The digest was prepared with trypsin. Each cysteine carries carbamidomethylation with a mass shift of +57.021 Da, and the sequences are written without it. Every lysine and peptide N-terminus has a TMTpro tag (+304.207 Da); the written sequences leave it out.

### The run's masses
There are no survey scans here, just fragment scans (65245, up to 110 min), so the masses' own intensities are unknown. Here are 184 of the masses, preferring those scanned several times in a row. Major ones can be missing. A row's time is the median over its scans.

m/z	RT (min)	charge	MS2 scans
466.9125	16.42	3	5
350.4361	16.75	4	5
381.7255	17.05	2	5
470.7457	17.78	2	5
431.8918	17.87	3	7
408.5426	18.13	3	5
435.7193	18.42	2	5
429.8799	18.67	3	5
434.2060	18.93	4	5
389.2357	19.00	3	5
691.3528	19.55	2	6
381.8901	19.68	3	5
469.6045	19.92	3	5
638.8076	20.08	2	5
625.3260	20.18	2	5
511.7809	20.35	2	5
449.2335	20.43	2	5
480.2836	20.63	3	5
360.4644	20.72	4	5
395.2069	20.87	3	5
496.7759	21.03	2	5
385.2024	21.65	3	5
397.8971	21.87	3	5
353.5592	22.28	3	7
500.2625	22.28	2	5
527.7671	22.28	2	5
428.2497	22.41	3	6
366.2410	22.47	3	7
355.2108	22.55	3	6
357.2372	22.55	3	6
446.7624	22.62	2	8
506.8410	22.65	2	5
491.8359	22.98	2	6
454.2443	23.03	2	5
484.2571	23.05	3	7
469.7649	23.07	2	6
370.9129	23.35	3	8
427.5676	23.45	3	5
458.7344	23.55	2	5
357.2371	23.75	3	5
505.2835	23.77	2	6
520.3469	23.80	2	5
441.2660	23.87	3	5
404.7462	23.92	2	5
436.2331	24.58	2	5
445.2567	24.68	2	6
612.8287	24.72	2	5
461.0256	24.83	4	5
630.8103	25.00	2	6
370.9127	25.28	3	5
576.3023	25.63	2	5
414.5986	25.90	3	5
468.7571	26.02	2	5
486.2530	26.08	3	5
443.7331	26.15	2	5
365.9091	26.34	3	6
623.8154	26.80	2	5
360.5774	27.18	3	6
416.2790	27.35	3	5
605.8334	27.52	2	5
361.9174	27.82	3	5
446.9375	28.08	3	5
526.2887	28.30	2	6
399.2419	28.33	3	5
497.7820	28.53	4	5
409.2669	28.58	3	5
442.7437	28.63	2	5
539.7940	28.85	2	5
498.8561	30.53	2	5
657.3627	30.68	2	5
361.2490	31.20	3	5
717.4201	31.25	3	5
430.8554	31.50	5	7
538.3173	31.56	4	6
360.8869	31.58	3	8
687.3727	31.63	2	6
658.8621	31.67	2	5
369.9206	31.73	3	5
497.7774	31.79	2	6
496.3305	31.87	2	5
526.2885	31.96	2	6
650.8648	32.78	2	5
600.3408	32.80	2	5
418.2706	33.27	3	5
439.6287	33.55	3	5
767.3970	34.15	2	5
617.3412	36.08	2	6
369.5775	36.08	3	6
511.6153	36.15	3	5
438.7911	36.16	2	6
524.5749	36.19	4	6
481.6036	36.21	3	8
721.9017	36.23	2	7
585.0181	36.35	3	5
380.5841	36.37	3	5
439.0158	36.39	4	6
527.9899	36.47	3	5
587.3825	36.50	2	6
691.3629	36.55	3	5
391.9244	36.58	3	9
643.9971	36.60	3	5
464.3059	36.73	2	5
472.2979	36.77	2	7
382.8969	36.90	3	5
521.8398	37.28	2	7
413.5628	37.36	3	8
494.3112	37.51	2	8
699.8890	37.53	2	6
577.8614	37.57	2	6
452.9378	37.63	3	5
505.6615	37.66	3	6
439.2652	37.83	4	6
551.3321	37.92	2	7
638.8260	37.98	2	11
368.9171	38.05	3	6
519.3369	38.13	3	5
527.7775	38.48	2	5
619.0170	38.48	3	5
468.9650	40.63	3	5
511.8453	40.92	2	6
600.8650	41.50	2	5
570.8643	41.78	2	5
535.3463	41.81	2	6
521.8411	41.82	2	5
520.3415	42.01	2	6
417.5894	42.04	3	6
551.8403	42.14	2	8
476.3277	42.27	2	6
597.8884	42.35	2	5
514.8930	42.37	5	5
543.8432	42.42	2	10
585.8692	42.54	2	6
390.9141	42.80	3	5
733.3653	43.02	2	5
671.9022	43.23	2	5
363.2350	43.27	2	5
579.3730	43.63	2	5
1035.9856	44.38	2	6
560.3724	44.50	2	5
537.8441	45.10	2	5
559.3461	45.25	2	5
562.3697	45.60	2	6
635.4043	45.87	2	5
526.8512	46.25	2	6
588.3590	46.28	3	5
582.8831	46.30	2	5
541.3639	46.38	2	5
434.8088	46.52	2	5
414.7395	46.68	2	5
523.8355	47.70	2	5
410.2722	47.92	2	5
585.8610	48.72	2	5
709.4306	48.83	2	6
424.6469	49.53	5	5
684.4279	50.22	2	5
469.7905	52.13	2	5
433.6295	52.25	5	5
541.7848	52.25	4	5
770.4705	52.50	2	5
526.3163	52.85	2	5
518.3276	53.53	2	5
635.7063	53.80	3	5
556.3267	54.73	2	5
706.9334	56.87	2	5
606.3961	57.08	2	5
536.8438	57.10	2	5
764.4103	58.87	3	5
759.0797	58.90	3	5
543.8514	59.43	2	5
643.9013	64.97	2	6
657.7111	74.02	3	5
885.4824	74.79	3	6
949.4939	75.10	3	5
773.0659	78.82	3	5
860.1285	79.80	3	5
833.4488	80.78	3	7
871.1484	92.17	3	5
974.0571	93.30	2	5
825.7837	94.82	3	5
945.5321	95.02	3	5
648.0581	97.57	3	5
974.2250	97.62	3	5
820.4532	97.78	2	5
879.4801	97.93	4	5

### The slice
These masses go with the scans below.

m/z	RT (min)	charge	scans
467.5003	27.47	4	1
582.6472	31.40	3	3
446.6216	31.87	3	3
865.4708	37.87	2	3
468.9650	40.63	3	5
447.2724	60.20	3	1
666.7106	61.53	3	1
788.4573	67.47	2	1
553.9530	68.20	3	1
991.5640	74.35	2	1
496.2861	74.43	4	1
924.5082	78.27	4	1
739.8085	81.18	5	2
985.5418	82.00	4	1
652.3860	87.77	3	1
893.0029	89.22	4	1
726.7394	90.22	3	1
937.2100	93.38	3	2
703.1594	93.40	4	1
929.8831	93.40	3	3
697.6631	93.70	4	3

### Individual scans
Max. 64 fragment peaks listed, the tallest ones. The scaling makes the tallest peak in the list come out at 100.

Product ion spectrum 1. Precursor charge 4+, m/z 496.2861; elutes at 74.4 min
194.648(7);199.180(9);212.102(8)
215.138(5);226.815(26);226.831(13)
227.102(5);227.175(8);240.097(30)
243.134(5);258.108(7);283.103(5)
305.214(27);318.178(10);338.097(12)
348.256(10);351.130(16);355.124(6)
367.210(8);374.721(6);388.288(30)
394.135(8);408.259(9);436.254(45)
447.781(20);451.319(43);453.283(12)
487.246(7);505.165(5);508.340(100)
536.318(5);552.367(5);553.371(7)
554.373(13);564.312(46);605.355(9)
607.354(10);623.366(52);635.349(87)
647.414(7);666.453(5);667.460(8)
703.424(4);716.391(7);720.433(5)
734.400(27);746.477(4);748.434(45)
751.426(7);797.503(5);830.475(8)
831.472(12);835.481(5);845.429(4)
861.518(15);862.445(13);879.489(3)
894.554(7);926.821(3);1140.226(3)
Sequences that fit:
* MQALLLEQQDGK	75%
* MQALILEQQDGK	20%
The sequence fits with Ile and with Leu.
Fragment assignments, taking the likeliest candidate:
194.648(7) "none";199.180(9) "internal LL-CO";212.102(8) "none"
215.138(5) "internal LE-CO";226.815(26) "none";226.831(13) "none"
227.102(5) "none";227.175(8) "internal LL";240.097(30) "internal EQ-H2O"
243.134(5) "internal LE";258.108(7) "internal EQ";283.103(5) "none"
305.214(27) "tag ion";318.178(10) "none";338.097(12) "none"
348.256(10) "none";351.130(16) "none";355.124(6) "none"
367.210(8) "y4-H2O++";374.721(6) "none";388.288(30) "none"
394.135(8) "none";408.259(9) "a1";436.254(45) "b1"
447.781(20) "none";451.319(43) "y1";453.283(12) "none"
487.246(7) "none";505.165(5) "none";508.340(100) "y2"
536.318(5) "a2";552.367(5) "none";553.371(7) "none"
554.373(13) "none";564.312(46) "b2";605.355(9) "y3-H2O"
607.354(10) "a3";623.366(52) "y3";635.349(87) "b3"
647.414(7) "none";666.453(5) "none";667.460(8) "none"
703.424(4) "none";716.391(7) "none";720.433(5) "a4"
734.400(27) "y4-NH3";746.477(4) "none";748.434(45) "b4"
751.426(7) "y4";797.503(5) "none";830.475(8) "none"
831.472(12) "none";835.481(5) "none";845.429(4) "none"
861.518(15) "b5";862.445(13) "none";879.489(3) "y5"
894.554(7) "none";926.821(3) "none";1140.226(3) "none"

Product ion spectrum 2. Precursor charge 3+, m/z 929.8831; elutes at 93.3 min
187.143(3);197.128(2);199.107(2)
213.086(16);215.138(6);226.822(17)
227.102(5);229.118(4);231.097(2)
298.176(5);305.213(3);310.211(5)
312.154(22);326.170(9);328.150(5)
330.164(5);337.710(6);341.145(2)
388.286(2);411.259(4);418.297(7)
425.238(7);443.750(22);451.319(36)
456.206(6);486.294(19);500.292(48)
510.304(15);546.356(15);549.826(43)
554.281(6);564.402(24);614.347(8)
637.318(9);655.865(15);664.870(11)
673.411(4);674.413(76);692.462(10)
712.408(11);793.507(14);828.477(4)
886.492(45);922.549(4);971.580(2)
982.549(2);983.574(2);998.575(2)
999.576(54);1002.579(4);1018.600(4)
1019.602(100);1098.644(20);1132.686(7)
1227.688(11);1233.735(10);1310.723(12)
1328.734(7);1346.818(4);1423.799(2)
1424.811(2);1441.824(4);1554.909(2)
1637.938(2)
Sequences that fit:
* LQQPDIVETLITLPETQLK	99%
Fragment assignments:
187.143(3) "internal TL-CO";197.128(2) "internal TL-H2O";199.107(2) "internal PE-CO"
213.086(16) "internal PD";215.138(6) "internal TL";226.822(17) "none"
227.102(5) "internal PE";229.118(4) "internal DI";231.097(2) "internal ET"
298.176(5) "none";305.213(3) "tag ion";310.211(5) "none"
312.154(22) "internal VET-H2O";326.170(9) "internal PDI";328.150(5) "internal PET"
330.164(5) "internal VET";337.710(6) "none";341.145(2) "internal QPD"
388.286(2) "none";411.259(4) "none";418.297(7) "b1"
425.238(7) "internal PDIV";443.750(22) "none";451.319(36) "y1"
456.206(6) "internal PETQ";486.294(19) "none";500.292(48) "none"
510.304(15) "y6++";546.356(15) "b2";549.826(43) "none"
554.281(6) "internal PDIVE";564.402(24) "y2";614.347(8) "none"
637.318(9) "none";655.865(15) "none";664.870(11) "none"
673.411(4) "none";674.413(76) "b3";692.462(10) "y3"
712.408(11) "none";793.507(14) "y4";828.477(4) "none"
886.492(45) "b5";922.549(4) "y5";971.580(2) "a6"
982.549(2) "b6-NH3";983.574(2) "none";998.575(2) "none"
999.576(54) "b6";1002.579(4) "y6-NH3";1018.600(4) "none"
1019.602(100) "y6";1098.644(20) "b7";1132.686(7) "y7"
1227.688(11) "b8";1233.735(10) "y8";1310.723(12) "b9-H2O"
1328.734(7) "b9";1346.818(4) "y9";1423.799(2) "b10-H2O"
1424.811(2) "b10-H2O iso1";1441.824(4) "b10";1554.909(2) "b11"
1637.938(2) "b12-H2O"

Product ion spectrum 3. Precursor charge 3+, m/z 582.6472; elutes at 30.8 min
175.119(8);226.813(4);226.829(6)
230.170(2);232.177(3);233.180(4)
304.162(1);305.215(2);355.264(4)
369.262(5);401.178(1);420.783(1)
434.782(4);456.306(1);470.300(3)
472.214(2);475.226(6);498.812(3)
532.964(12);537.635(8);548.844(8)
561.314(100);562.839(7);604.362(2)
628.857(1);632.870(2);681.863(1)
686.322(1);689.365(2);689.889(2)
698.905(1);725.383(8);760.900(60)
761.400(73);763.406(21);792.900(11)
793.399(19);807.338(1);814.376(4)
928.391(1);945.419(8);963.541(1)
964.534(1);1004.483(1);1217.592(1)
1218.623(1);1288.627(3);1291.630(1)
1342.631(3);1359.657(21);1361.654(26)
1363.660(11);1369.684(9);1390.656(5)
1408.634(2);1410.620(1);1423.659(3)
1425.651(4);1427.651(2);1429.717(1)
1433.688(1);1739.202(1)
Sequences that fit:
* KMAGQM[Oxidation]GNER	90%
Fragment assignments:
175.119(8) "y1";226.813(4) "none";226.829(6) "none"
230.170(2) "none";232.177(3) "none";233.180(4) "none"
304.162(1) "y2";305.215(2) "tag ion";355.264(4) "none"
369.262(5) "b1++";401.178(1) "y3-NH3";420.783(1) "none"
434.782(4) "b2++";456.306(1) "none";470.300(3) "b3++"
472.214(2) "none";475.226(6) "y4";498.812(3) "b4++"
532.964(12) "none";537.635(8) "none";548.844(8) "none"
561.314(100) "p-CH4SO+++";562.839(7) "b5++";604.362(2) "none"
628.857(1) "none";632.870(2) "none";681.863(1) "none"
686.322(1) "y6-CH4SO";689.365(2) "none";689.889(2) "none"
698.905(1) "none";725.383(8) "none";760.900(60) "none"
761.400(73) "none";763.406(21) "none";792.900(11) "none"
793.399(19) "none";807.338(1) "y7";814.376(4) "y8-CH4SO"
928.391(1) "none";945.419(8) "y9-CH4SO";963.541(1) "none"
964.534(1) "none";1004.483(1) "none";1217.592(1) "none"
1218.623(1) "none";1288.627(3) "none";1291.630(1) "none"
1342.631(3) "none";1359.657(21) "none";1361.654(26) "none"
1363.660(11) "none";1369.684(9) "none";1390.656(5) "none"
1408.634(2) "none";1410.620(1) "none";1423.659(3) "none"
1425.651(4) "none";1427.651(2) "none";1429.717(1) "none"
1433.688(1) "none";1739.202(1) "none"

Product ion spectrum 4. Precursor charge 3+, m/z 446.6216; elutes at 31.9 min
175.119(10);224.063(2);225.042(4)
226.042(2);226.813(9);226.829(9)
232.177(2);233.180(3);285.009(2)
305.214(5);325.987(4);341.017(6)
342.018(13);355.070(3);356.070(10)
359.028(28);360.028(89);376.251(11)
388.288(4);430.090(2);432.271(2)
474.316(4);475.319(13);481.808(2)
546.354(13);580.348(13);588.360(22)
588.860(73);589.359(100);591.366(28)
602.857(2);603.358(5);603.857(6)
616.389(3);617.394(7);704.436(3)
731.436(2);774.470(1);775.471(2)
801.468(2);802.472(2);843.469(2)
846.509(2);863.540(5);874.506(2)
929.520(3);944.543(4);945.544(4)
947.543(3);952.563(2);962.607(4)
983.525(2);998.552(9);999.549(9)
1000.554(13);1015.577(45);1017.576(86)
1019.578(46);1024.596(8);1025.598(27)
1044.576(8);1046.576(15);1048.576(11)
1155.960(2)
Sequences that fit:
* AVAANKR	90%
Fragment assignments:
175.119(10) "y1";224.063(2) "none";225.042(4) "none"
226.042(2) "none";226.813(9) "none";226.829(9) "none"
232.177(2) "none";233.180(3) "none";285.009(2) "none"
305.214(5) "tag ion";325.987(4) "none";341.017(6) "none"
342.018(13) "none";355.070(3) "none";356.070(10) "none"
359.028(28) "none";360.028(89) "none";376.251(11) "b1"
388.288(4) "none";430.090(2) "none";432.271(2) "y5++"
474.316(4) "none";475.319(13) "b2";481.808(2) "y6++"
546.354(13) "b3";580.348(13) "none";588.360(22) "none"
588.860(73) "none";589.359(100) "none";591.366(28) "none"
602.857(2) "none";603.358(5) "none";603.857(6) "none"
616.389(3) "none";617.394(7) "b4";704.436(3) "y3-NH3"
731.436(2) "b5";774.470(1) "none";775.471(2) "y4-NH3"
801.468(2) "none";802.472(2) "none";843.469(2) "none"
846.509(2) "y5-NH3";863.540(5) "y5";874.506(2) "none"
929.520(3) "none";944.543(4) "none";945.544(4) "none"
947.543(3) "none";952.563(2) "none";962.607(4) "y6"
983.525(2) "none";998.552(9) "none";999.549(9) "none"
1000.554(13) "none";1015.577(45) "none";1017.576(86) "none"
1019.578(46) "none";1024.596(8) "none";1025.598(27) "none"
1044.576(8) "none";1046.576(15) "none";1048.576(11) "none"
1155.960(2) "none"

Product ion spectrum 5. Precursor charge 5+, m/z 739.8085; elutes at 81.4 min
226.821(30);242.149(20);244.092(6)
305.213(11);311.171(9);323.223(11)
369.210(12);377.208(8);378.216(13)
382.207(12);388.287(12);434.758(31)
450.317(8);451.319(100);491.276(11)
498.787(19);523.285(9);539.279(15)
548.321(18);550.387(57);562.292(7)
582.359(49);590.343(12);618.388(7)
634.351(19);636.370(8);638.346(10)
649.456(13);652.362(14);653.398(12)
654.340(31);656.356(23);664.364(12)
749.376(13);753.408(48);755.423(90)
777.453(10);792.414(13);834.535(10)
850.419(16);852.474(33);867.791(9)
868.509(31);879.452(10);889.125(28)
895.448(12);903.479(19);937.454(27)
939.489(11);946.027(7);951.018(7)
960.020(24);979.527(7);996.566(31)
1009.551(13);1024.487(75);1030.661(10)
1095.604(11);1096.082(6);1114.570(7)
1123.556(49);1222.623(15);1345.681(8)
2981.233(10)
Sequences that fit:
* M[Oxidation]SLQDVETMMPHDLVNAKPVNAVVK	90%
Fragment assignments:
226.821(30) "none";242.149(20) "none";244.092(6) "none"
305.213(11) "tag ion";311.171(9) "internal PVN";323.223(11) "none"
369.210(12) "none";377.208(8) "none";378.216(13) "none"
382.207(12) "internal PVNA";388.287(12) "none";434.758(31) "none"
450.317(8) "none";451.319(100) "y1";491.276(11) "none"
498.787(19) "none";523.285(9) "none";539.279(15) "b2"
548.321(18) "none";550.387(57) "y2";562.292(7) "none"
582.359(49) "none";590.343(12) "none";618.388(7) "internal NAK"
634.351(19) "b3-H2O";636.370(8) "none";638.346(10) "none"
649.456(13) "y3";652.362(14) "b3";653.398(12) "none"
654.340(31) "none";656.356(23) "none";664.364(12) "none"
749.376(13) "none";753.408(48) "none";755.423(90) "none"
777.453(10) "none";792.414(13) "none";834.535(10) "y5"
850.419(16) "none";852.474(33) "none";867.791(9) "none"
868.509(31) "none";879.452(10) "none";889.125(28) "b18+++"
895.448(12) "b5";903.479(19) "none";937.454(27) "none"
939.489(11) "none";946.027(7) "none";951.018(7) "none"
960.020(24) "none";979.527(7) "none";996.566(31) "none"
1009.551(13) "none";1024.487(75) "b15++";1030.661(10) "y7"
1095.604(11) "none";1096.082(6) "none";1114.570(7) "none"
1123.556(49) "b7";1222.623(15) "none";1345.681(8) "none"
2981.233(10) "none"
Likely also present: YSTVLQVVSSTDTSVTAR (3+), giving b3 656.356, y7 749.376, b4 755.423, y8 850.419, b5 868.509, y9 937.454, b6 996.566, y12 1222.623

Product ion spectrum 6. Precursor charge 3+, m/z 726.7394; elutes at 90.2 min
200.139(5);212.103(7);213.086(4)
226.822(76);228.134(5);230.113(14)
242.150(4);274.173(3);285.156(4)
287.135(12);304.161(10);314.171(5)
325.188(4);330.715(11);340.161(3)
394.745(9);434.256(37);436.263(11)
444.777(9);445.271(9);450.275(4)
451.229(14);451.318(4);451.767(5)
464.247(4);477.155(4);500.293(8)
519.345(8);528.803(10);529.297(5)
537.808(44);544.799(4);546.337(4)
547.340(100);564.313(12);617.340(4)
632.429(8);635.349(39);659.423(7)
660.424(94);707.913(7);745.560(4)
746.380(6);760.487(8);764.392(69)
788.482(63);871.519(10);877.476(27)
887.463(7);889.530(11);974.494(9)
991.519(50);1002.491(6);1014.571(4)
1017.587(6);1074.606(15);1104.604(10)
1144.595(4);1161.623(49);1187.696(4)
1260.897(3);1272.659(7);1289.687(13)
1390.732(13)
Sequences that fit:
* EILQTQGLNIEALFRE	99%
Fragment assignments:
200.139(5) "internal LN-CO";212.103(7) "internal QT-H2O";213.086(4) "none"
226.822(76) "none";228.134(5) "internal LN";230.113(14) "internal QT"
242.150(4) "internal LQ";274.173(3) "none";285.156(4) "internal GLN"
287.135(12) "y2-NH3";304.161(10) "y2";314.171(5) "internal IEA"
325.188(4) "none";330.715(11) "none";340.161(3) "none"
394.745(9) "none";434.256(37) "b1";436.263(11) "none"
444.777(9) "none";445.271(9) "none";450.275(4) "none"
451.229(14) "y3";451.318(4) "none";451.767(5) "none"
464.247(4) "none";477.155(4) "none";500.293(8) "none"
519.345(8) "a2";528.803(10) "none";529.297(5) "none"
537.808(44) "none";544.799(4) "none";546.337(4) "none"
547.340(100) "b2";564.313(12) "y4";617.340(4) "y5-H2O"
632.429(8) "a3";635.349(39) "y5";659.423(7) "none"
660.424(94) "b3";707.913(7) "none";745.560(4) "none"
746.380(6) "y6-H2O";760.487(8) "a4";764.392(69) "y6"
788.482(63) "b4";871.519(10) "b5-H2O";877.476(27) "y7"
887.463(7) "none";889.530(11) "b5";974.494(9) "y8-NH3"
991.519(50) "y8";1002.491(6) "none";1014.571(4) "none"
1017.587(6) "b6";1074.606(15) "b7";1104.604(10) "y9"
1144.595(4) "y10-NH3";1161.623(49) "y10";1187.696(4) "b8"
1260.897(3) "none";1272.659(7) "y11-NH3";1289.687(13) "y11"
1390.732(13) "y12"

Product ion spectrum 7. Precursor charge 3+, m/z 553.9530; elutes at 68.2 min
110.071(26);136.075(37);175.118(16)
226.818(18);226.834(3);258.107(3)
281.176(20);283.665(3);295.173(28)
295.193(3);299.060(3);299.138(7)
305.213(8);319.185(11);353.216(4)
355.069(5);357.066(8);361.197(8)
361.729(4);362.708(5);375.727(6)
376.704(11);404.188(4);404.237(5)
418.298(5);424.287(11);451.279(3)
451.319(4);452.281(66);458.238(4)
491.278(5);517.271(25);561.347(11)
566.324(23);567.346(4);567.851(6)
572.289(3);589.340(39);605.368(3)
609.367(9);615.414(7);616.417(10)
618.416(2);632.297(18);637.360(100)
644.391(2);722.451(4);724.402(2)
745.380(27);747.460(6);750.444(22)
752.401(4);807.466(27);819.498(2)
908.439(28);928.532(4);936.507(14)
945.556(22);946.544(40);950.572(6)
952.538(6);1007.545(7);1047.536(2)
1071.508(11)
Sequences that fit:
* FHYYLDLNDR	99%
Fragment assignments:
110.071(26) "H immonium";136.075(37) "Y immonium";175.118(16) "y1"
226.818(18) "none";226.834(3) "none";258.107(3) "none"
281.176(20) "none";283.665(3) "none";295.173(28) "b2++"
295.193(3) "none";299.060(3) "none";299.138(7) "none"
305.213(8) "tag ion";319.185(11) "none";353.216(4) "none"
355.069(5) "none";357.066(8) "none";361.197(8) "none"
361.729(4) "none";362.708(5) "none";375.727(6) "none"
376.704(11) "b3++";404.188(4) "y3";404.237(5) "none"
418.298(5) "none";424.287(11) "a1";451.279(3) "none"
451.319(4) "none";452.281(66) "b1";458.238(4) "b4++"
491.278(5) "none";517.271(25) "y4";561.347(11) "a2"
566.324(23) "none";567.346(4) "none";567.851(6) "none"
572.289(3) "b6++";589.340(39) "b2";605.368(3) "none"
609.367(9) "none";615.414(7) "none";616.417(10) "none"
618.416(2) "none";632.297(18) "y5";637.360(100) "none"
644.391(2) "none";722.451(4) "none";724.402(2) "a3"
745.380(27) "y6";747.460(6) "none";750.444(22) "none"
752.401(4) "b3";807.466(27) "none";819.498(2) "none"
908.439(28) "y7";928.532(4) "none";936.507(14) "none"
945.556(22) "none";946.544(40) "none";950.572(6) "none"
952.538(6) "none";1007.545(7) "none";1047.536(2) "none"
1071.508(11) "y8"

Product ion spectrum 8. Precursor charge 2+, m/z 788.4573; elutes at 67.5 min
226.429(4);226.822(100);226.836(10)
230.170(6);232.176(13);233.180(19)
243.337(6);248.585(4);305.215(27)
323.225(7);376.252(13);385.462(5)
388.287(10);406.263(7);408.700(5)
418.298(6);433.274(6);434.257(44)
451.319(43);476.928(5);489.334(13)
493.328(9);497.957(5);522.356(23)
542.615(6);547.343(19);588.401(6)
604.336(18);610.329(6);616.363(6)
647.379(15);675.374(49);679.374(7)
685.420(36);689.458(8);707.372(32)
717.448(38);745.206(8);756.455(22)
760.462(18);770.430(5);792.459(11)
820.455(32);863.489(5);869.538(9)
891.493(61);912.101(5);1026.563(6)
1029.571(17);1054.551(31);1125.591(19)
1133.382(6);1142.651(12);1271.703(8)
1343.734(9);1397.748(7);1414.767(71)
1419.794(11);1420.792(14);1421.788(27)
Sequences that fit:
* ELCLAYAK	99%
Fragment assignments:
226.429(4) "none";226.822(100) "none";226.836(10) "none"
230.170(6) "none";232.176(13) "none";233.180(19) "none"
243.337(6) "none";248.585(4) "none";305.215(27) "tag ion"
323.225(7) "none";376.252(13) "none";385.462(5) "none"
388.287(10) "none";406.263(7) "a1";408.700(5) "none"
418.298(6) "none";433.274(6) "none";434.257(44) "b1"
451.319(43) "y1";476.928(5) "none";489.334(13) "none"
493.328(9) "none";497.957(5) "none";522.356(23) "y2"
542.615(6) "none";547.343(19) "b2";588.401(6) "none"
604.336(18) "none";610.329(6) "none";616.363(6) "none"
647.379(15) "none";675.374(49) "none";679.374(7) "a3"
685.420(36) "y3";689.458(8) "none";707.372(32) "b3"
717.448(38) "none";745.206(8) "none";756.455(22) "y4"
760.462(18) "none";770.430(5) "none";792.459(11) "a4"
820.455(32) "b4";863.489(5) "none";869.538(9) "y5"
891.493(61) "b5";912.101(5) "none";1026.563(6) "a6"
1029.571(17) "y6";1054.551(31) "b6";1125.591(19) "b7"
1133.382(6) "none";1142.651(12) "y7";1271.703(8) "none"
1343.734(9) "none";1397.748(7) "none";1414.767(71) "none"
1419.794(11) "none";1420.792(14) "none";1421.788(27) "none"

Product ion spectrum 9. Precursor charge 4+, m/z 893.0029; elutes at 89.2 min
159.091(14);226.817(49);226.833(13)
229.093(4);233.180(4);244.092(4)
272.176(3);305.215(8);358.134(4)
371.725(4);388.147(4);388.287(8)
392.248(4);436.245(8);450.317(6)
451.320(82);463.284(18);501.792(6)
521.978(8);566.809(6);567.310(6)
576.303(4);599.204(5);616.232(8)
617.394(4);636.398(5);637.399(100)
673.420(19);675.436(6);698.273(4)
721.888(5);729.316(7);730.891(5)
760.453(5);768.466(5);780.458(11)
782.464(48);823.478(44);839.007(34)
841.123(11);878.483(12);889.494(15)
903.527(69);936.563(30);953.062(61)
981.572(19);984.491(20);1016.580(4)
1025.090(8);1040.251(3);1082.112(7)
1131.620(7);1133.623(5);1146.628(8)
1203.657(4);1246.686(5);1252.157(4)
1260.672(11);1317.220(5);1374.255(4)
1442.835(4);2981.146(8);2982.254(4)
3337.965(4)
Sequences that fit:
* SAPISELEKLEVGSNENNILWWK	99%
Fragment assignments:
159.091(14) "W immonium";226.817(49) "none";226.833(13) "none"
229.093(4) "internal NN";233.180(4) "none";244.092(4) "internal NE"
272.176(3) "none";305.215(8) "tag ion";358.134(4) "internal NEN"
371.725(4) "none";388.147(4) "internal GSNE";388.287(8) "none"
392.248(4) "b1";436.245(8) "none";450.317(6) "none"
451.320(82) "y1";463.284(18) "b2";501.792(6) "none"
521.978(8) "none";566.809(6) "none";567.310(6) "none"
576.303(4) "none";599.204(5) "none";616.232(8) "none"
617.394(4) "none";636.398(5) "none";637.399(100) "y2"
673.420(19) "b4";675.436(6) "internal LEK";698.273(4) "none"
721.888(5) "none";729.316(7) "none";730.891(5) "none"
760.453(5) "b5";768.466(5) "none";780.458(11) "none"
782.464(48) "b9++";823.478(44) "y3";839.007(34) "b10++"
841.123(11) "none";878.483(12) "none";889.494(15) "b6"
903.527(69) "b11++";936.563(30) "y4";953.062(61) "b12++"
981.572(19) "b13++";984.491(20) "none";1016.580(4) "b14-NH3++"
1025.090(8) "b14++";1040.251(3) "none";1082.112(7) "b15++"
1131.620(7) "b8";1133.623(5) "none";1146.628(8) "b16++"
1203.657(4) "b17++";1246.686(5) "none";1252.157(4) "b18-NH3++"
1260.672(11) "b18++";1317.220(5) "b19++";1374.255(4) "none"
1442.835(4) "none";2981.146(8) "none";2982.254(4) "none"
3337.965(4) "none"

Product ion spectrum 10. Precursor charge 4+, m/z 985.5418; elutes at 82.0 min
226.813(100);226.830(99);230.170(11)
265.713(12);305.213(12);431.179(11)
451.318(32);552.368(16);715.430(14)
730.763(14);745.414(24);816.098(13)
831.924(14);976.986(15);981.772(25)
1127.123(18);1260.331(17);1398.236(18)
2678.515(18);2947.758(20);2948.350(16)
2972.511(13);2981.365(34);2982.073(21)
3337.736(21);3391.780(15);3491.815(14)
Sequences that fit: none found

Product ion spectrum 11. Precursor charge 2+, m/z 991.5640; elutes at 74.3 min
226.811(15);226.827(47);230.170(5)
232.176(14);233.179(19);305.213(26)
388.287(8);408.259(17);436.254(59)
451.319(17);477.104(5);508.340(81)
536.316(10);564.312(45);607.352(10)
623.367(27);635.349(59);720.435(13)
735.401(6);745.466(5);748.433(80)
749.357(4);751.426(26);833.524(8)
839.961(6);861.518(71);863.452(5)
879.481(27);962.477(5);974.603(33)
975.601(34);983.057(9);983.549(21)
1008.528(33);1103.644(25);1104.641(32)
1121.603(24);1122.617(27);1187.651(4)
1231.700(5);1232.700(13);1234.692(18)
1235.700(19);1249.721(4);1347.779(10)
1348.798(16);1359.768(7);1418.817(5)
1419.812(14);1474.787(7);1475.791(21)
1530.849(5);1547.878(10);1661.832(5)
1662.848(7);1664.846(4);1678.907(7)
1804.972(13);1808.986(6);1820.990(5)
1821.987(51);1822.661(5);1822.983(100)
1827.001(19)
Sequences that fit:
* MQALLLEQQDGK	75%
* MQALILEQQDGK	20%
The sequence fits with Ile and with Leu.
Fragment assignments, taking the likeliest candidate:
226.811(15) "none";226.827(47) "none";230.170(5) "none"
232.176(14) "none";233.179(19) "none";305.213(26) "tag ion"
388.287(8) "none";408.259(17) "a1";436.254(59) "b1"
451.319(17) "y1";477.104(5) "none";508.340(81) "y2"
536.316(10) "a2";564.312(45) "b2";607.352(10) "a3"
623.367(27) "y3";635.349(59) "b3";720.435(13) "a4"
735.401(6) "none";745.466(5) "none";748.433(80) "b4"
749.357(4) "none";751.426(26) "y4";833.524(8) "a5"
839.961(6) "none";861.518(71) "b5";863.452(5) "none"
879.481(27) "y5";962.477(5) "none";974.603(33) "b6"
975.601(34) "b6 iso1";983.057(9) "p-NH3++";983.549(21) "none"
1008.528(33) "y6";1103.644(25) "b7";1104.641(32) "b7 iso1"
1121.603(24) "y7";1122.617(27) "none";1187.651(4) "none"
1231.700(5) "b8";1232.700(13) "none";1234.692(18) "y8"
1235.700(19) "y8 iso1";1249.721(4) "none";1347.779(10) "y9"
1348.798(16) "none";1359.768(7) "b9";1418.817(5) "y10"
1419.812(14) "none";1474.787(7) "b10";1475.791(21) "none"
1530.849(5) "none";1547.878(10) "none";1661.832(5) "none"
1662.848(7) "none";1664.846(4) "none";1678.907(7) "none"
1804.972(13) "none";1808.986(6) "none";1820.990(5) "none"
1821.987(51) "none";1822.661(5) "none";1822.983(100) "none"
1827.001(19) "none"

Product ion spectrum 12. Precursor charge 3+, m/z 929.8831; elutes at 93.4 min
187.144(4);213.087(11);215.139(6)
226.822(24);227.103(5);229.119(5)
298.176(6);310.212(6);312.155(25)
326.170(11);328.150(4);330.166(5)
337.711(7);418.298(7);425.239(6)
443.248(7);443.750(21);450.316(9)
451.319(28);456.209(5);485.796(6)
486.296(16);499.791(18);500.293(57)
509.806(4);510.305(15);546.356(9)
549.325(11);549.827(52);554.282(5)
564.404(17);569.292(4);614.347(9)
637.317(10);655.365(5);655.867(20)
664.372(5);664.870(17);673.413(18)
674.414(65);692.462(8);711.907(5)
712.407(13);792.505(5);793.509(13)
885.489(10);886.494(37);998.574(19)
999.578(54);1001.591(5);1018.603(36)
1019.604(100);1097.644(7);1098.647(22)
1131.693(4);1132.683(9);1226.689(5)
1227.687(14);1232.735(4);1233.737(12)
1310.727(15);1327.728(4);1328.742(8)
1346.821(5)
The same precursor as scan 2 and at about the same time. Shared peaks include that scan's y2, y3, y4, y6, y6++, y7, y8 and y9.
Sequences that fit:
* LQQPDIVETLITLPETQLK	99%
Fragment assignments:
187.144(4) "internal TL-CO";213.087(11) "internal PD";215.139(6) "internal TL"
226.822(24) "none";227.103(5) "internal PE";229.119(5) "internal DI"
298.176(6) "none";310.212(6) "none";312.155(25) "internal VET-H2O"
326.170(11) "internal PDI";328.150(4) "internal PET";330.166(5) "internal VET"
337.711(7) "none";418.298(7) "b1";425.239(6) "internal PDIV"
443.248(7) "internal IVET";443.750(21) "none";450.316(9) "none"
451.319(28) "y1";456.209(5) "internal PETQ";485.796(6) "none"
486.296(16) "none";499.791(18) "none";500.293(57) "none"
509.806(4) "none";510.305(15) "y6++";546.356(9) "b2"
549.325(11) "none";549.827(52) "none";554.282(5) "internal PDIVE"
564.404(17) "y2";569.292(4) "internal PETQL";614.347(9) "none"
637.317(10) "none";655.365(5) "none";655.867(20) "none"
664.372(5) "none";664.870(17) "none";673.413(18) "none"
674.414(65) "b3";692.462(8) "y3";711.907(5) "none"
712.407(13) "none";792.505(5) "none";793.509(13) "y4"
885.489(10) "none";886.494(37) "b5";998.574(19) "none"
999.578(54) "b6";1001.591(5) "y6-H2O";1018.603(36) "none"
1019.604(100) "y6";1097.644(7) "none";1098.647(22) "b7"
1131.693(4) "none";1132.683(9) "y7";1226.689(5) "none"
1227.687(14) "b8";1232.735(4) "none";1233.737(12) "y8"
1310.727(15) "b9-H2O";1327.728(4) "none";1328.742(8) "b9"
1346.821(5) "y9"

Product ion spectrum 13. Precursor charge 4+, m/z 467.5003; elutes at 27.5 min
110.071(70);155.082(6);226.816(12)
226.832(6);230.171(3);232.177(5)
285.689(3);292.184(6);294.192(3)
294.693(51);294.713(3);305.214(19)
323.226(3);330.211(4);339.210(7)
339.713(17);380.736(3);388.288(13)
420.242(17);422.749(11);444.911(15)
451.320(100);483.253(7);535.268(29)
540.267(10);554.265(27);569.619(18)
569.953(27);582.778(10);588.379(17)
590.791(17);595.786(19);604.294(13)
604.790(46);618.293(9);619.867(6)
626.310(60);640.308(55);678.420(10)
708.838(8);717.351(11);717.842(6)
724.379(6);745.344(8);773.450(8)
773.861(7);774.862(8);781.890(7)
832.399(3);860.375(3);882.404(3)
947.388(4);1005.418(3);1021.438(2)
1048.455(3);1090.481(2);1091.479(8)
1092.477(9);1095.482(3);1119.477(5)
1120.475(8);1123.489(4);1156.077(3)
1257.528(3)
Sequences that fit:
* DDASREETAHK	99%
Fragment assignments:
110.071(70) "H immonium";155.082(6) "none";226.816(12) "none"
226.832(6) "none";230.171(3) "none";232.177(5) "none"
285.689(3) "none";292.184(6) "none";294.192(3) "none"
294.693(51) "y2++";294.713(3) "none";305.214(19) "tag ion"
323.226(3) "none";330.211(4) "y3++";339.210(7) "none"
339.713(17) "none";380.736(3) "y4++";388.288(13) "none"
420.242(17) "b1";422.749(11) "none";444.911(15) "y9+++"
451.320(100) "y1";483.253(7) "y10+++";535.268(29) "b2"
540.267(10) "none";554.265(27) "b7++";569.619(18) "none"
569.953(27) "none";582.778(10) "none";588.379(17) "y2"
590.791(17) "none";595.786(19) "b8-H2O++";604.294(13) "none"
604.790(46) "b8++";618.293(9) "none";619.867(6) "none"
626.310(60) "none";640.308(55) "b9++";678.420(10) "none"
708.838(8) "b10++";717.351(11) "none";717.842(6) "none"
724.379(6) "y10++";745.344(8) "none";773.450(8) "none"
773.861(7) "none";774.862(8) "none";781.890(7) "none"
832.399(3) "none";860.375(3) "none";882.404(3) "none"
947.388(4) "none";1005.418(3) "none";1021.438(2) "none"
1048.455(3) "none";1090.481(2) "none";1091.479(8) "none"
1092.477(9) "none";1095.482(3) "none";1119.477(5) "none"
1120.475(8) "none";1123.489(4) "none";1156.077(3) "none"
1257.528(3) "none"

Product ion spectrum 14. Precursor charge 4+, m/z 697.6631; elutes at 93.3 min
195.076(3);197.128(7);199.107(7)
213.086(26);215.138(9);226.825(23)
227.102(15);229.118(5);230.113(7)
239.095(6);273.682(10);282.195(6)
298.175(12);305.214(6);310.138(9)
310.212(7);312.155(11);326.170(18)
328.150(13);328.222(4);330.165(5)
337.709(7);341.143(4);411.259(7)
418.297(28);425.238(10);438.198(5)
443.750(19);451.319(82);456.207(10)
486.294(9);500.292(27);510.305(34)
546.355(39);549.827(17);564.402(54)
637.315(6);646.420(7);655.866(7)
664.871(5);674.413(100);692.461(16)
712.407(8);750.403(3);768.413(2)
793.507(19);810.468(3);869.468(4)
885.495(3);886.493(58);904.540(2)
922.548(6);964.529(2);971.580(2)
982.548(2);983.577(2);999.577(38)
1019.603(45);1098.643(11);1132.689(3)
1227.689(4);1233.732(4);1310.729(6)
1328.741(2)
The same neutral mass as scan 2, in a different charge state and at about the same time. Recurring here: that scan's y2, y3, y4, y5, y6, y6++, y7 and y8.
Sequences that fit:
* LQQPDIVETLITLPETQLK	99%
Fragment assignments:
195.076(3) "none";197.128(7) "internal TL-H2O";199.107(7) "internal PE-CO"
213.086(26) "internal PD";215.138(9) "internal TL";226.825(23) "none"
227.102(15) "internal PE";229.118(5) "internal DI";230.113(7) "internal TQ"
239.095(6) "none";273.682(10) "none";282.195(6) "none"
298.175(12) "none";305.214(6) "tag ion";310.138(9) "internal PET-H2O"
310.212(7) "internal TLI-H2O";312.155(11) "internal VET-H2O";326.170(18) "internal PDI"
328.150(13) "internal PET";328.222(4) "internal TLI";330.165(5) "internal VET"
337.709(7) "none";341.143(4) "internal QPD";411.259(7) "none"
418.297(28) "b1";425.238(10) "internal PDIV";438.198(5) "none"
443.750(19) "none";451.319(82) "y1";456.207(10) "internal PETQ"
486.294(9) "none";500.292(27) "none";510.305(34) "y6++"
546.355(39) "b2";549.827(17) "none";564.402(54) "y2"
637.315(6) "none";646.420(7) "a3";655.866(7) "none"
664.871(5) "none";674.413(100) "b3";692.461(16) "y3"
712.407(8) "none";750.403(3) "none";768.413(2) "none"
793.507(19) "y4";810.468(3) "none";869.468(4) "b5-NH3"
885.495(3) "none";886.493(58) "b5";904.540(2) "y5-H2O"
922.548(6) "y5";964.529(2) "none";971.580(2) "a6"
982.548(2) "b6-NH3";983.577(2) "none";999.577(38) "b6"
1019.603(45) "y6";1098.643(11) "b7";1132.689(3) "y7"
1227.689(4) "b8";1233.732(4) "y8";1310.729(6) "b9-H2O"
1328.741(2) "b9"

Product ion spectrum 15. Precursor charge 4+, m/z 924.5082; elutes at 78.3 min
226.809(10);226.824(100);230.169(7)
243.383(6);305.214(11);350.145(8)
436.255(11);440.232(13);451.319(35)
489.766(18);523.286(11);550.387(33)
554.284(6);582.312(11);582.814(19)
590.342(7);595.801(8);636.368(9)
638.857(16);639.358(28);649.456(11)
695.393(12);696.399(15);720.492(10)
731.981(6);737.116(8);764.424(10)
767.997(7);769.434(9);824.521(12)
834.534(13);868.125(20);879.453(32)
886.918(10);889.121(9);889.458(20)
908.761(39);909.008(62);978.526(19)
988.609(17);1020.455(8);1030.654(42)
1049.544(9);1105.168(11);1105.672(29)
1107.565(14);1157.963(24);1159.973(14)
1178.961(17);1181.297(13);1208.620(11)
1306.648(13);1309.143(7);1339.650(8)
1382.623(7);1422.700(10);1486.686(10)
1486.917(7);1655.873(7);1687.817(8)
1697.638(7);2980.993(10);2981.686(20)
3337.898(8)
Same neutral mass as scan 5, at another charge, but 3 min earlier. A modification may sit on another residue here, which would move the fragments between the two sites. The peaks in common include that scan's b18+++, y1, y2, y3, y5 and y7.
Sequences that fit:
* MSLQDVETMM[Oxidation]PHDLVNAKPVNAVVK	90%
* MSLQDVETM[Oxidation]MPHDLVNAKPVNAVVK	5%
Too few site-determining ions to place the modification firmly.
Fragment assignments, taking the likeliest candidate:
226.809(10) "none";226.824(100) "none";230.169(7) "none"
243.383(6) "none";305.214(11) "tag ion";350.145(8) "internal PHD"
436.255(11) "b1";440.232(13) "none";451.319(35) "y1"
489.766(18) "none";523.286(11) "b2";550.387(33) "y2"
554.284(6) "none";582.312(11) "none";582.814(19) "none"
590.342(7) "none";595.801(8) "none";636.368(9) "b3"
638.857(16) "none";639.358(28) "none";649.456(11) "y3"
695.393(12) "none";696.399(15) "none";720.492(10) "y4"
731.981(6) "y8++";737.116(8) "y15+++";764.424(10) "b4"
767.997(7) "none";769.434(9) "none";824.521(12) "y10++"
834.534(13) "y5";868.125(20) "none";879.453(32) "b5"
886.918(10) "none";889.121(9) "b18+++";889.458(20) "b18+++ iso1"
908.761(39) "none";909.008(62) "none";978.526(19) "b6"
988.609(17) "none";1020.455(8) "none";1030.654(42) "y7"
1049.544(9) "none";1105.168(11) "y15++";1105.672(29) "y15++ iso1"
1107.565(14) "b7";1157.963(24) "none";1159.973(14) "none"
1178.961(17) "none";1181.297(13) "none";1208.620(11) "b8"
1306.648(13) "none";1309.143(7) "none";1339.650(8) "b9"
1382.623(7) "none";1422.700(10) "none";1486.686(10) "b10"
1486.917(7) "none";1655.873(7) "none";1687.817(8) "none"
1697.638(7) "none";2980.993(10) "none";2981.686(20) "none"
3337.898(8) "none"

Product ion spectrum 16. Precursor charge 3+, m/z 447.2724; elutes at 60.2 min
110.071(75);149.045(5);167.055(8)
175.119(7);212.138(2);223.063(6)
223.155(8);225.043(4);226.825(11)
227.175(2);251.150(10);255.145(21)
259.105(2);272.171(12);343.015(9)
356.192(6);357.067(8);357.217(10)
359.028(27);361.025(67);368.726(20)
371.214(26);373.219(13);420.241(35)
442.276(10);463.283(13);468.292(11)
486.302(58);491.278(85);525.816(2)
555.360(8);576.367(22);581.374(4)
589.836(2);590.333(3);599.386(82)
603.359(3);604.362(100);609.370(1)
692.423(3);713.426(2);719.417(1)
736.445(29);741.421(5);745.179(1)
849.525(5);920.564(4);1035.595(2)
Sequences that fit:
* DAIHLLTPR	99%
Fragment assignments:
110.071(75) "H immonium";149.045(5) "none";167.055(8) "none"
175.119(7) "y1";212.138(2) "none";223.063(6) "none"
223.155(8) "internal IH-CO";225.043(4) "none";226.825(11) "none"
227.175(2) "internal LL";251.150(10) "internal IH";255.145(21) "y2-NH3"
259.105(2) "none";272.171(12) "y2";343.015(9) "none"
356.192(6) "y3-NH3";357.067(8) "none";357.217(10) "none"
359.028(27) "none";361.025(67) "none";368.726(20) "y6++"
371.214(26) "b4++";373.219(13) "y3";420.241(35) "b1"
442.276(10) "none";463.283(13) "a2";468.292(11) "y4-H2O"
486.302(58) "y4";491.278(85) "b2";525.816(2) "b7-H2O++"
555.360(8) "none";576.367(22) "a3";581.374(4) "y5-H2O"
589.836(2) "none";590.333(3) "none";599.386(82) "y5"
603.359(3) "none";604.362(100) "b3";609.370(1) "none"
692.423(3) "none";713.426(2) "a4";719.417(1) "y6-NH3"
736.445(29) "y6";741.421(5) "b4";745.179(1) "none"
849.525(5) "y7";920.564(4) "y8";1035.595(2) "none"

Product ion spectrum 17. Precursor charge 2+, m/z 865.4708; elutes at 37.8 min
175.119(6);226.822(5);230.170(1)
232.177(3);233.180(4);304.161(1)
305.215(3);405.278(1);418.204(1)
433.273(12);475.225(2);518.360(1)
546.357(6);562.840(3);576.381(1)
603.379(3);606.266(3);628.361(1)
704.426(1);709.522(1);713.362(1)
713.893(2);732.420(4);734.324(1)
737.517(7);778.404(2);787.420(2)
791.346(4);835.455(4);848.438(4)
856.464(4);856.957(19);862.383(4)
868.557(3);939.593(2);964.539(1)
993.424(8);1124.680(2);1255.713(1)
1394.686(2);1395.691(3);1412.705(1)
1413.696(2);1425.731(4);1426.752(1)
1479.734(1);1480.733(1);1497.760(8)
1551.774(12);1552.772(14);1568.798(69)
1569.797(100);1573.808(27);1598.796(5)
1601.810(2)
Relative to scan 3, this peptide measures about 15.99 Da lighter. Shared peaks include that scan's b5++, y1, y2 and y4. Moved by the same mass: scan 3's y7 to 791.346.
Sequences that fit:
* KMAGQMGNER	99%
Fragment assignments:
175.119(6) "y1";226.822(5) "none";230.170(1) "none"
232.177(3) "none";233.180(4) "none";304.161(1) "y2"
305.215(3) "tag ion";405.278(1) "none";418.204(1) "y3"
433.273(12) "none";475.225(2) "y4";518.360(1) "none"
546.357(6) "none";562.840(3) "b5++";576.381(1) "none"
603.379(3) "none";606.266(3) "y5";628.361(1) "b6++"
704.426(1) "none";709.522(1) "a1";713.362(1) "none"
713.893(2) "b8++";732.420(4) "none";734.324(1) "y6"
737.517(7) "b1";778.404(2) "none";787.420(2) "none"
791.346(4) "y7";835.455(4) "none";848.438(4) "none"
856.464(4) "p-H2O++";856.957(19) "p-NH3++";862.383(4) "y8"
868.557(3) "b2";939.593(2) "b3";964.539(1) "none"
993.424(8) "y9";1124.680(2) "b5";1255.713(1) "b6"
1394.686(2) "none";1395.691(3) "none";1412.705(1) "none"
1413.696(2) "none";1425.731(4) "none";1426.752(1) "none"
1479.734(1) "none";1480.733(1) "none";1497.760(8) "none"
1551.774(12) "none";1552.772(14) "none";1568.798(69) "none"
1569.797(100) "none";1573.808(27) "none";1598.796(5) "none"
1601.810(2) "none"

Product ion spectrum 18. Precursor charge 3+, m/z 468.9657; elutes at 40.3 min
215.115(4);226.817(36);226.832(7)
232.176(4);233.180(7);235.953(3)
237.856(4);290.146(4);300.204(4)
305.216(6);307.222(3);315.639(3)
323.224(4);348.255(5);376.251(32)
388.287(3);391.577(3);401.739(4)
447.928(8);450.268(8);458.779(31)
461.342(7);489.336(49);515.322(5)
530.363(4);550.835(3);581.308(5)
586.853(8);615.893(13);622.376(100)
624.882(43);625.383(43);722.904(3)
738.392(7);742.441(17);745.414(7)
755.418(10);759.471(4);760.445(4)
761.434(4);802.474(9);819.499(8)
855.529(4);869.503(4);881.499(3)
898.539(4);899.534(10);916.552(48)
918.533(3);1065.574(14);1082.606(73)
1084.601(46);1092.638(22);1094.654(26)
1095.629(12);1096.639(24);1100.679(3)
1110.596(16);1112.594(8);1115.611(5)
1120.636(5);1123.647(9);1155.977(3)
Sequences that fit:
* ALPPKDR	99%
Fragment assignments:
215.115(4) "none";226.817(36) "none";226.832(7) "none"
232.176(4) "none";233.180(7) "none";235.953(3) "none"
237.856(4) "none";290.146(4) "y2";300.204(4) "none"
305.216(6) "tag ion";307.222(3) "none";315.639(3) "none"
323.224(4) "none";348.255(5) "a1";376.251(32) "b1"
388.287(3) "none";391.577(3) "none";401.739(4) "y4-NH3++"
447.928(8) "none";450.268(8) "y5-NH3++";458.779(31) "y5++"
461.342(7) "a2";489.336(49) "b2";515.322(5) "y6++"
530.363(4) "none";550.835(3) "none";581.308(5) "none"
586.853(8) "none";615.893(13) "b6++";622.376(100) "none"
624.882(43) "none";625.383(43) "none";722.904(3) "none"
738.392(7) "none";742.441(17) "internal PPKD";745.414(7) "none"
755.418(10) "none";759.471(4) "none";760.445(4) "none"
761.434(4) "none";802.474(9) "y4-NH3";819.499(8) "y4"
855.529(4) "none";869.503(4) "none";881.499(3) "none"
898.539(4) "y5-H2O";899.534(10) "y5-NH3";916.552(48) "y5"
918.533(3) "none";1065.574(14) "none";1082.606(73) "none"
1084.601(46) "none";1092.638(22) "none";1094.654(26) "none"
1095.629(12) "none";1096.639(24) "none";1100.679(3) "none"
1110.596(16) "none";1112.594(8) "none";1115.611(5) "none"
1120.636(5) "none";1123.647(9) "none";1155.977(3) "none"

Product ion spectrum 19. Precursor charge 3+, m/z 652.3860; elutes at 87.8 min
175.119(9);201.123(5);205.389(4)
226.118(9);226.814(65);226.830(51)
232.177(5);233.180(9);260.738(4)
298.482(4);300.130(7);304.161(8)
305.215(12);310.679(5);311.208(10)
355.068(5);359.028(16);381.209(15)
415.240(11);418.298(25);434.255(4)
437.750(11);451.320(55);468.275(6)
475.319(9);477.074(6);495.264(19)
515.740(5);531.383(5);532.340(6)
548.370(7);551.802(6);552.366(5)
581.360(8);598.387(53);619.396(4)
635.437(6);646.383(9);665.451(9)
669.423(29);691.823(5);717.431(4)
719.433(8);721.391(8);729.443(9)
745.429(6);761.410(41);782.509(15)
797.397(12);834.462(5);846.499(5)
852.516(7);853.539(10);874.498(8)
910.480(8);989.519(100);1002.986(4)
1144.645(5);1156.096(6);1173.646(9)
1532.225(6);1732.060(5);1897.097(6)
Sequences that fit:
* IGGNDLDIALAFK	99%
Fragment assignments:
175.119(9) "none";201.123(5) "none";205.389(4) "none"
226.118(9) "none";226.814(65) "none";226.830(51) "none"
232.177(5) "none";233.180(9) "none";260.738(4) "none"
298.482(4) "none";300.130(7) "none";304.161(8) "none"
305.215(12) "tag ion";310.679(5) "none";311.208(10) "none"
355.068(5) "none";359.028(16) "none";381.209(15) "none"
415.240(11) "none";418.298(25) "b1";434.255(4) "none"
437.750(11) "none";451.320(55) "y1";468.275(6) "none"
475.319(9) "b2";477.074(6) "none";495.264(19) "none"
515.740(5) "none";531.383(5) "none";532.340(6) "b3"
548.370(7) "none";551.802(6) "none";552.366(5) "none"
581.360(8) "y2-NH3";598.387(53) "y2";619.396(4) "none"
635.437(6) "none";646.383(9) "b4";665.451(9) "none"
669.423(29) "y3";691.823(5) "none";717.431(4) "none"
719.433(8) "none";721.391(8) "none";729.443(9) "none"
745.429(6) "none";761.410(41) "b5";782.509(15) "y4"
797.397(12) "none";834.462(5) "none";846.499(5) "a6"
852.516(7) "none";853.539(10) "y5";874.498(8) "b6"
910.480(8) "none";989.519(100) "b7";1002.986(4) "none"
1144.645(5) "none";1156.096(6) "none";1173.646(9) "b9"
1532.225(6) "none";1732.060(5) "none";1897.097(6) "none"

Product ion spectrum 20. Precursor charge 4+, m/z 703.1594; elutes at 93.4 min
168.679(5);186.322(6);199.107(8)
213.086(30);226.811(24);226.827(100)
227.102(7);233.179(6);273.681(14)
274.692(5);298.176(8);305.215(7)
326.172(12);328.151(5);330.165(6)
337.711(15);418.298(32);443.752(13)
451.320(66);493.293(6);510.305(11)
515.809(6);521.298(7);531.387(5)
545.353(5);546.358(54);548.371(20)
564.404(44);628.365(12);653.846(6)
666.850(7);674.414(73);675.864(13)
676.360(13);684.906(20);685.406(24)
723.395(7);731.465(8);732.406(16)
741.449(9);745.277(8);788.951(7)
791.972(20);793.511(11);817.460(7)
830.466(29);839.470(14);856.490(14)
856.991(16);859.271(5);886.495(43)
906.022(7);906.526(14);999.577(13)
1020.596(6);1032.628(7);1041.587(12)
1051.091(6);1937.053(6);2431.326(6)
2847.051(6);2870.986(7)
Against scan 2, this peptide measures about 21.98 Da heavier. Recurring here: that scan's b1, b2, b3, b5, b6, y1, y2 and y4. Moved by the same mass, divided by the ion's charge: that scan's y6 to 1041.587, y6++ to 521.298.
Sequences that fit:
* LQQPDIVETLITLPETQLK and a sodium ion in place of a proton (+21.982 Da), position not fixed by the fragments	90%
Fragment assignments:
168.679(5) "none";186.322(6) "none";199.107(8) "none"
213.086(30) "internal PD";226.811(24) "none";226.827(100) "none"
227.102(7) "none";233.179(6) "none";273.681(14) "none"
274.692(5) "none";298.176(8) "none";305.215(7) "tag ion"
326.172(12) "internal PDI";328.151(5) "none";330.165(6) "internal VET"
337.711(15) "none";418.298(32) "b1";443.752(13) "none"
451.320(66) "y1";493.293(6) "none";510.305(11) "none"
515.809(6) "none";521.298(7) "y6++";531.387(5) "none"
545.353(5) "none";546.358(54) "b2";548.371(20) "none"
564.404(44) "y2";628.365(12) "y8++";653.846(6) "none"
666.850(7) "none";674.414(73) "b3";675.864(13) "none"
676.360(13) "none";684.906(20) "y9++";685.406(24) "y9++ iso1"
723.395(7) "none";731.465(8) "none";732.406(16) "none"
741.449(9) "y10++";745.277(8) "none";788.951(7) "none"
791.972(20) "y11++";793.511(11) "y4";817.460(7) "none"
830.466(29) "none";839.470(14) "none";856.490(14) "y12++"
856.991(16) "y12++ iso1";859.271(5) "none";886.495(43) "b5"
906.022(7) "y13++";906.526(14) "y13++ iso1";999.577(13) "b6"
1020.596(6) "none";1032.628(7) "none";1041.587(12) "y6"
1051.091(6) "none";1937.053(6) "none";2431.326(6) "none"
2847.051(6) "none";2870.986(7) "none"

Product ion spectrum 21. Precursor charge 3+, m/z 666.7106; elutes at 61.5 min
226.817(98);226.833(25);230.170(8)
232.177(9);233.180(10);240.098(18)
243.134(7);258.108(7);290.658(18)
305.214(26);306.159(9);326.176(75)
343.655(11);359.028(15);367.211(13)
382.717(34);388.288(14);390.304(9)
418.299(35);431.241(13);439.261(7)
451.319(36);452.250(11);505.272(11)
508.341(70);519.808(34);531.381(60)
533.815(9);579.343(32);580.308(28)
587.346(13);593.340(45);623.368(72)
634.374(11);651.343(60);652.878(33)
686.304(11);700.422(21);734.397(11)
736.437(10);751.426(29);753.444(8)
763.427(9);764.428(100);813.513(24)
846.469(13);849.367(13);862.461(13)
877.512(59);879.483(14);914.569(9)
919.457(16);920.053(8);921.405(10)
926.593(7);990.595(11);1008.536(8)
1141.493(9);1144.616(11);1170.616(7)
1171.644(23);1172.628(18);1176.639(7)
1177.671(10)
Sequences that fit:
* M[Oxidation]QALLLEQQDGK	75%
* M[Oxidation]QALILEQQDGK	20%
The sequence fits with Ile and with Leu.
Fragment assignments, taking the likeliest candidate:
226.817(98) "none";226.833(25) "none";230.170(8) "none"
232.177(9) "none";233.180(10) "none";240.098(18) "none"
243.134(7) "none";258.108(7) "none";290.658(18) "none"
305.214(26) "tag ion";306.159(9) "none";326.176(75) "none"
343.655(11) "none";359.028(15) "none";367.211(13) "y4-H2O++"
382.717(34) "none";388.288(14) "none";390.304(9) "none"
418.299(35) "none";431.241(13) "y5-H2O++";439.261(7) "none"
451.319(36) "y1";452.250(11) "b1";505.272(11) "none"
508.341(70) "y2";519.808(34) "none";531.381(60) "none"
533.815(9) "none";579.343(32) "none";580.308(28) "b2"
587.346(13) "b3-CH4SO";593.340(45) "none";623.368(72) "y3"
634.374(11) "none";651.343(60) "b3";652.878(33) "none"
686.304(11) "none";700.422(21) "none";734.397(11) "y4-NH3"
736.437(10) "a4";751.426(29) "y4";753.444(8) "none"
763.427(9) "none";764.428(100) "b4";813.513(24) "b5-CH4SO"
846.469(13) "none";849.367(13) "none";862.461(13) "y5-NH3"
877.512(59) "b5";879.483(14) "y5";914.569(9) "none"
919.457(16) "none";920.053(8) "none";921.405(10) "none"
926.593(7) "b6-CH4SO";990.595(11) "b6";1008.536(8) "y6"
1141.493(9) "none";1144.616(11) "none";1170.616(7) "none"
1171.644(23) "none";1172.628(18) "none";1176.639(7) "none"
1177.671(10) "none"

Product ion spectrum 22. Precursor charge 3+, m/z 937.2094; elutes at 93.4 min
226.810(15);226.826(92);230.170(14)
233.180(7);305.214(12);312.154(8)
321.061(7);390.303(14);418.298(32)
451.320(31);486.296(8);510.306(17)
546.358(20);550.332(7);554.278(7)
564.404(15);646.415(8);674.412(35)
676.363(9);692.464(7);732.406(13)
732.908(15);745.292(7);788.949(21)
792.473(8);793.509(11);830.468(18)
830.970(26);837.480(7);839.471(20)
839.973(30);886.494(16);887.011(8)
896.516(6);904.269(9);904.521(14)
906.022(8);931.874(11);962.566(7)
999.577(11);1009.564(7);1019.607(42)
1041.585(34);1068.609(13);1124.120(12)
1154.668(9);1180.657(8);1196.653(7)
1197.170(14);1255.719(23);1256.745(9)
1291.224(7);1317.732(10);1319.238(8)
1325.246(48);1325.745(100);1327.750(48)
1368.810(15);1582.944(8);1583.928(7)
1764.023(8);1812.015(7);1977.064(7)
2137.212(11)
Sequences that fit: no confident match

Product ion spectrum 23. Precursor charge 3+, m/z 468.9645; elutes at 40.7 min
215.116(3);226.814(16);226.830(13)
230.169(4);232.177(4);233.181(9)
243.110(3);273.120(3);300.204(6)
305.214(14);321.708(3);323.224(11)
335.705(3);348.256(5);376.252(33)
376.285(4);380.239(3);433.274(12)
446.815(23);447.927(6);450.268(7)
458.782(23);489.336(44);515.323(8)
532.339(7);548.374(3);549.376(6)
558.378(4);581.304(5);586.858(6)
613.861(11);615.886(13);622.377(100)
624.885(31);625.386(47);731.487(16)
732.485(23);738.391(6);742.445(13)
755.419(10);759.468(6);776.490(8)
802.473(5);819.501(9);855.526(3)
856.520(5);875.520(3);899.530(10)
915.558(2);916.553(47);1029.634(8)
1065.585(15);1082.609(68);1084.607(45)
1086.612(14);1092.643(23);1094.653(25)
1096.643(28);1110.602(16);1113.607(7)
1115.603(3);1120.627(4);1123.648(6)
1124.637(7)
The same precursor as scan 18 and at about the same time. Shared peaks include that scan's b1, b2, b6++, y4, y5, y5++ and y6++.
Sequences that fit:
* ALPPKDR	99%
Fragment assignments:
215.116(3) "none";226.814(16) "none";226.830(13) "none"
230.169(4) "none";232.177(4) "none";233.181(9) "none"
243.110(3) "none";273.120(3) "y2-NH3";300.204(6) "none"
305.214(14) "tag ion";321.708(3) "none";323.224(11) "none"
335.705(3) "none";348.256(5) "a1";376.252(33) "b1"
376.285(4) "none";380.239(3) "none";433.274(12) "none"
446.815(23) "none";447.927(6) "none";450.268(7) "y5-NH3++"
458.782(23) "y5++";489.336(44) "b2";515.323(8) "y6++"
532.339(7) "none";548.374(3) "none";549.376(6) "b5-H2O++"
558.378(4) "b5++";581.304(5) "none";586.858(6) "none"
613.861(11) "none";615.886(13) "b6++";622.377(100) "none"
624.885(31) "none";625.386(47) "none";731.487(16) "none"
732.485(23) "none";738.391(6) "none";742.445(13) "internal PPKD"
755.419(10) "none";759.468(6) "none";776.490(8) "none"
802.473(5) "y4-NH3";819.501(9) "y4";855.526(3) "none"
856.520(5) "none";875.520(3) "none";899.530(10) "y5-NH3"
915.558(2) "none";916.553(47) "y5";1029.634(8) "y6"
1065.585(15) "none";1082.609(68) "none";1084.607(45) "none"
1086.612(14) "none";1092.643(23) "none";1094.653(25) "none"
1096.643(28) "none";1110.602(16) "none";1113.607(7) "none"
1115.603(3) "none";1120.627(4) "none";1123.648(6) "none"
1124.637(7) "none"

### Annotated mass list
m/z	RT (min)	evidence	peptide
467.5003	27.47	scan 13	DDASREETAHK
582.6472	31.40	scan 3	KMAGQM[Oxidation]GNER
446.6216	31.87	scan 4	AVAANKR
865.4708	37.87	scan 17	KMAGQMGNER
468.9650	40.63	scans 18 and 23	ALPPKDR
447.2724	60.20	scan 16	DAIHLLTPR
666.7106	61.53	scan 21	M[Oxidation]QALLLEQQDGK (I or L uncertain)
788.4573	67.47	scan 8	ELCLAYAK
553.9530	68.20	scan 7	FHYYLDLNDR
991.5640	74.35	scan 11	MQALLLEQQDGK (I or L uncertain)
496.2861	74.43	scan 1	MQALLLEQQDGK (I or L uncertain)
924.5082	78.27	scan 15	MSLQDVETMM[Oxidation]PHDLVNAKPVNAVVK (site uncertain)
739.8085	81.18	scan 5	M[Oxidation]SLQDVETMMPHDLVNAKPVNAVVK
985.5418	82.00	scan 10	unlabelled
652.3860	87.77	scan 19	IGGNDLDIALAFK
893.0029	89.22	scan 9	SAPISELEKLEVGSNENNILWWK
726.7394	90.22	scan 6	EILQTQGLNIEALFRE
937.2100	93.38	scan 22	unlabelled
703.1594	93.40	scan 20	LQQPDIVETLITLPETQLK + a sodium ion in place of a proton (+21.982 Da) (site open)
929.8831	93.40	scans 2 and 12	LQQPDIVETLITLPETQLK
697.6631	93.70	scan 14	LQQPDIVETLITLPETQLK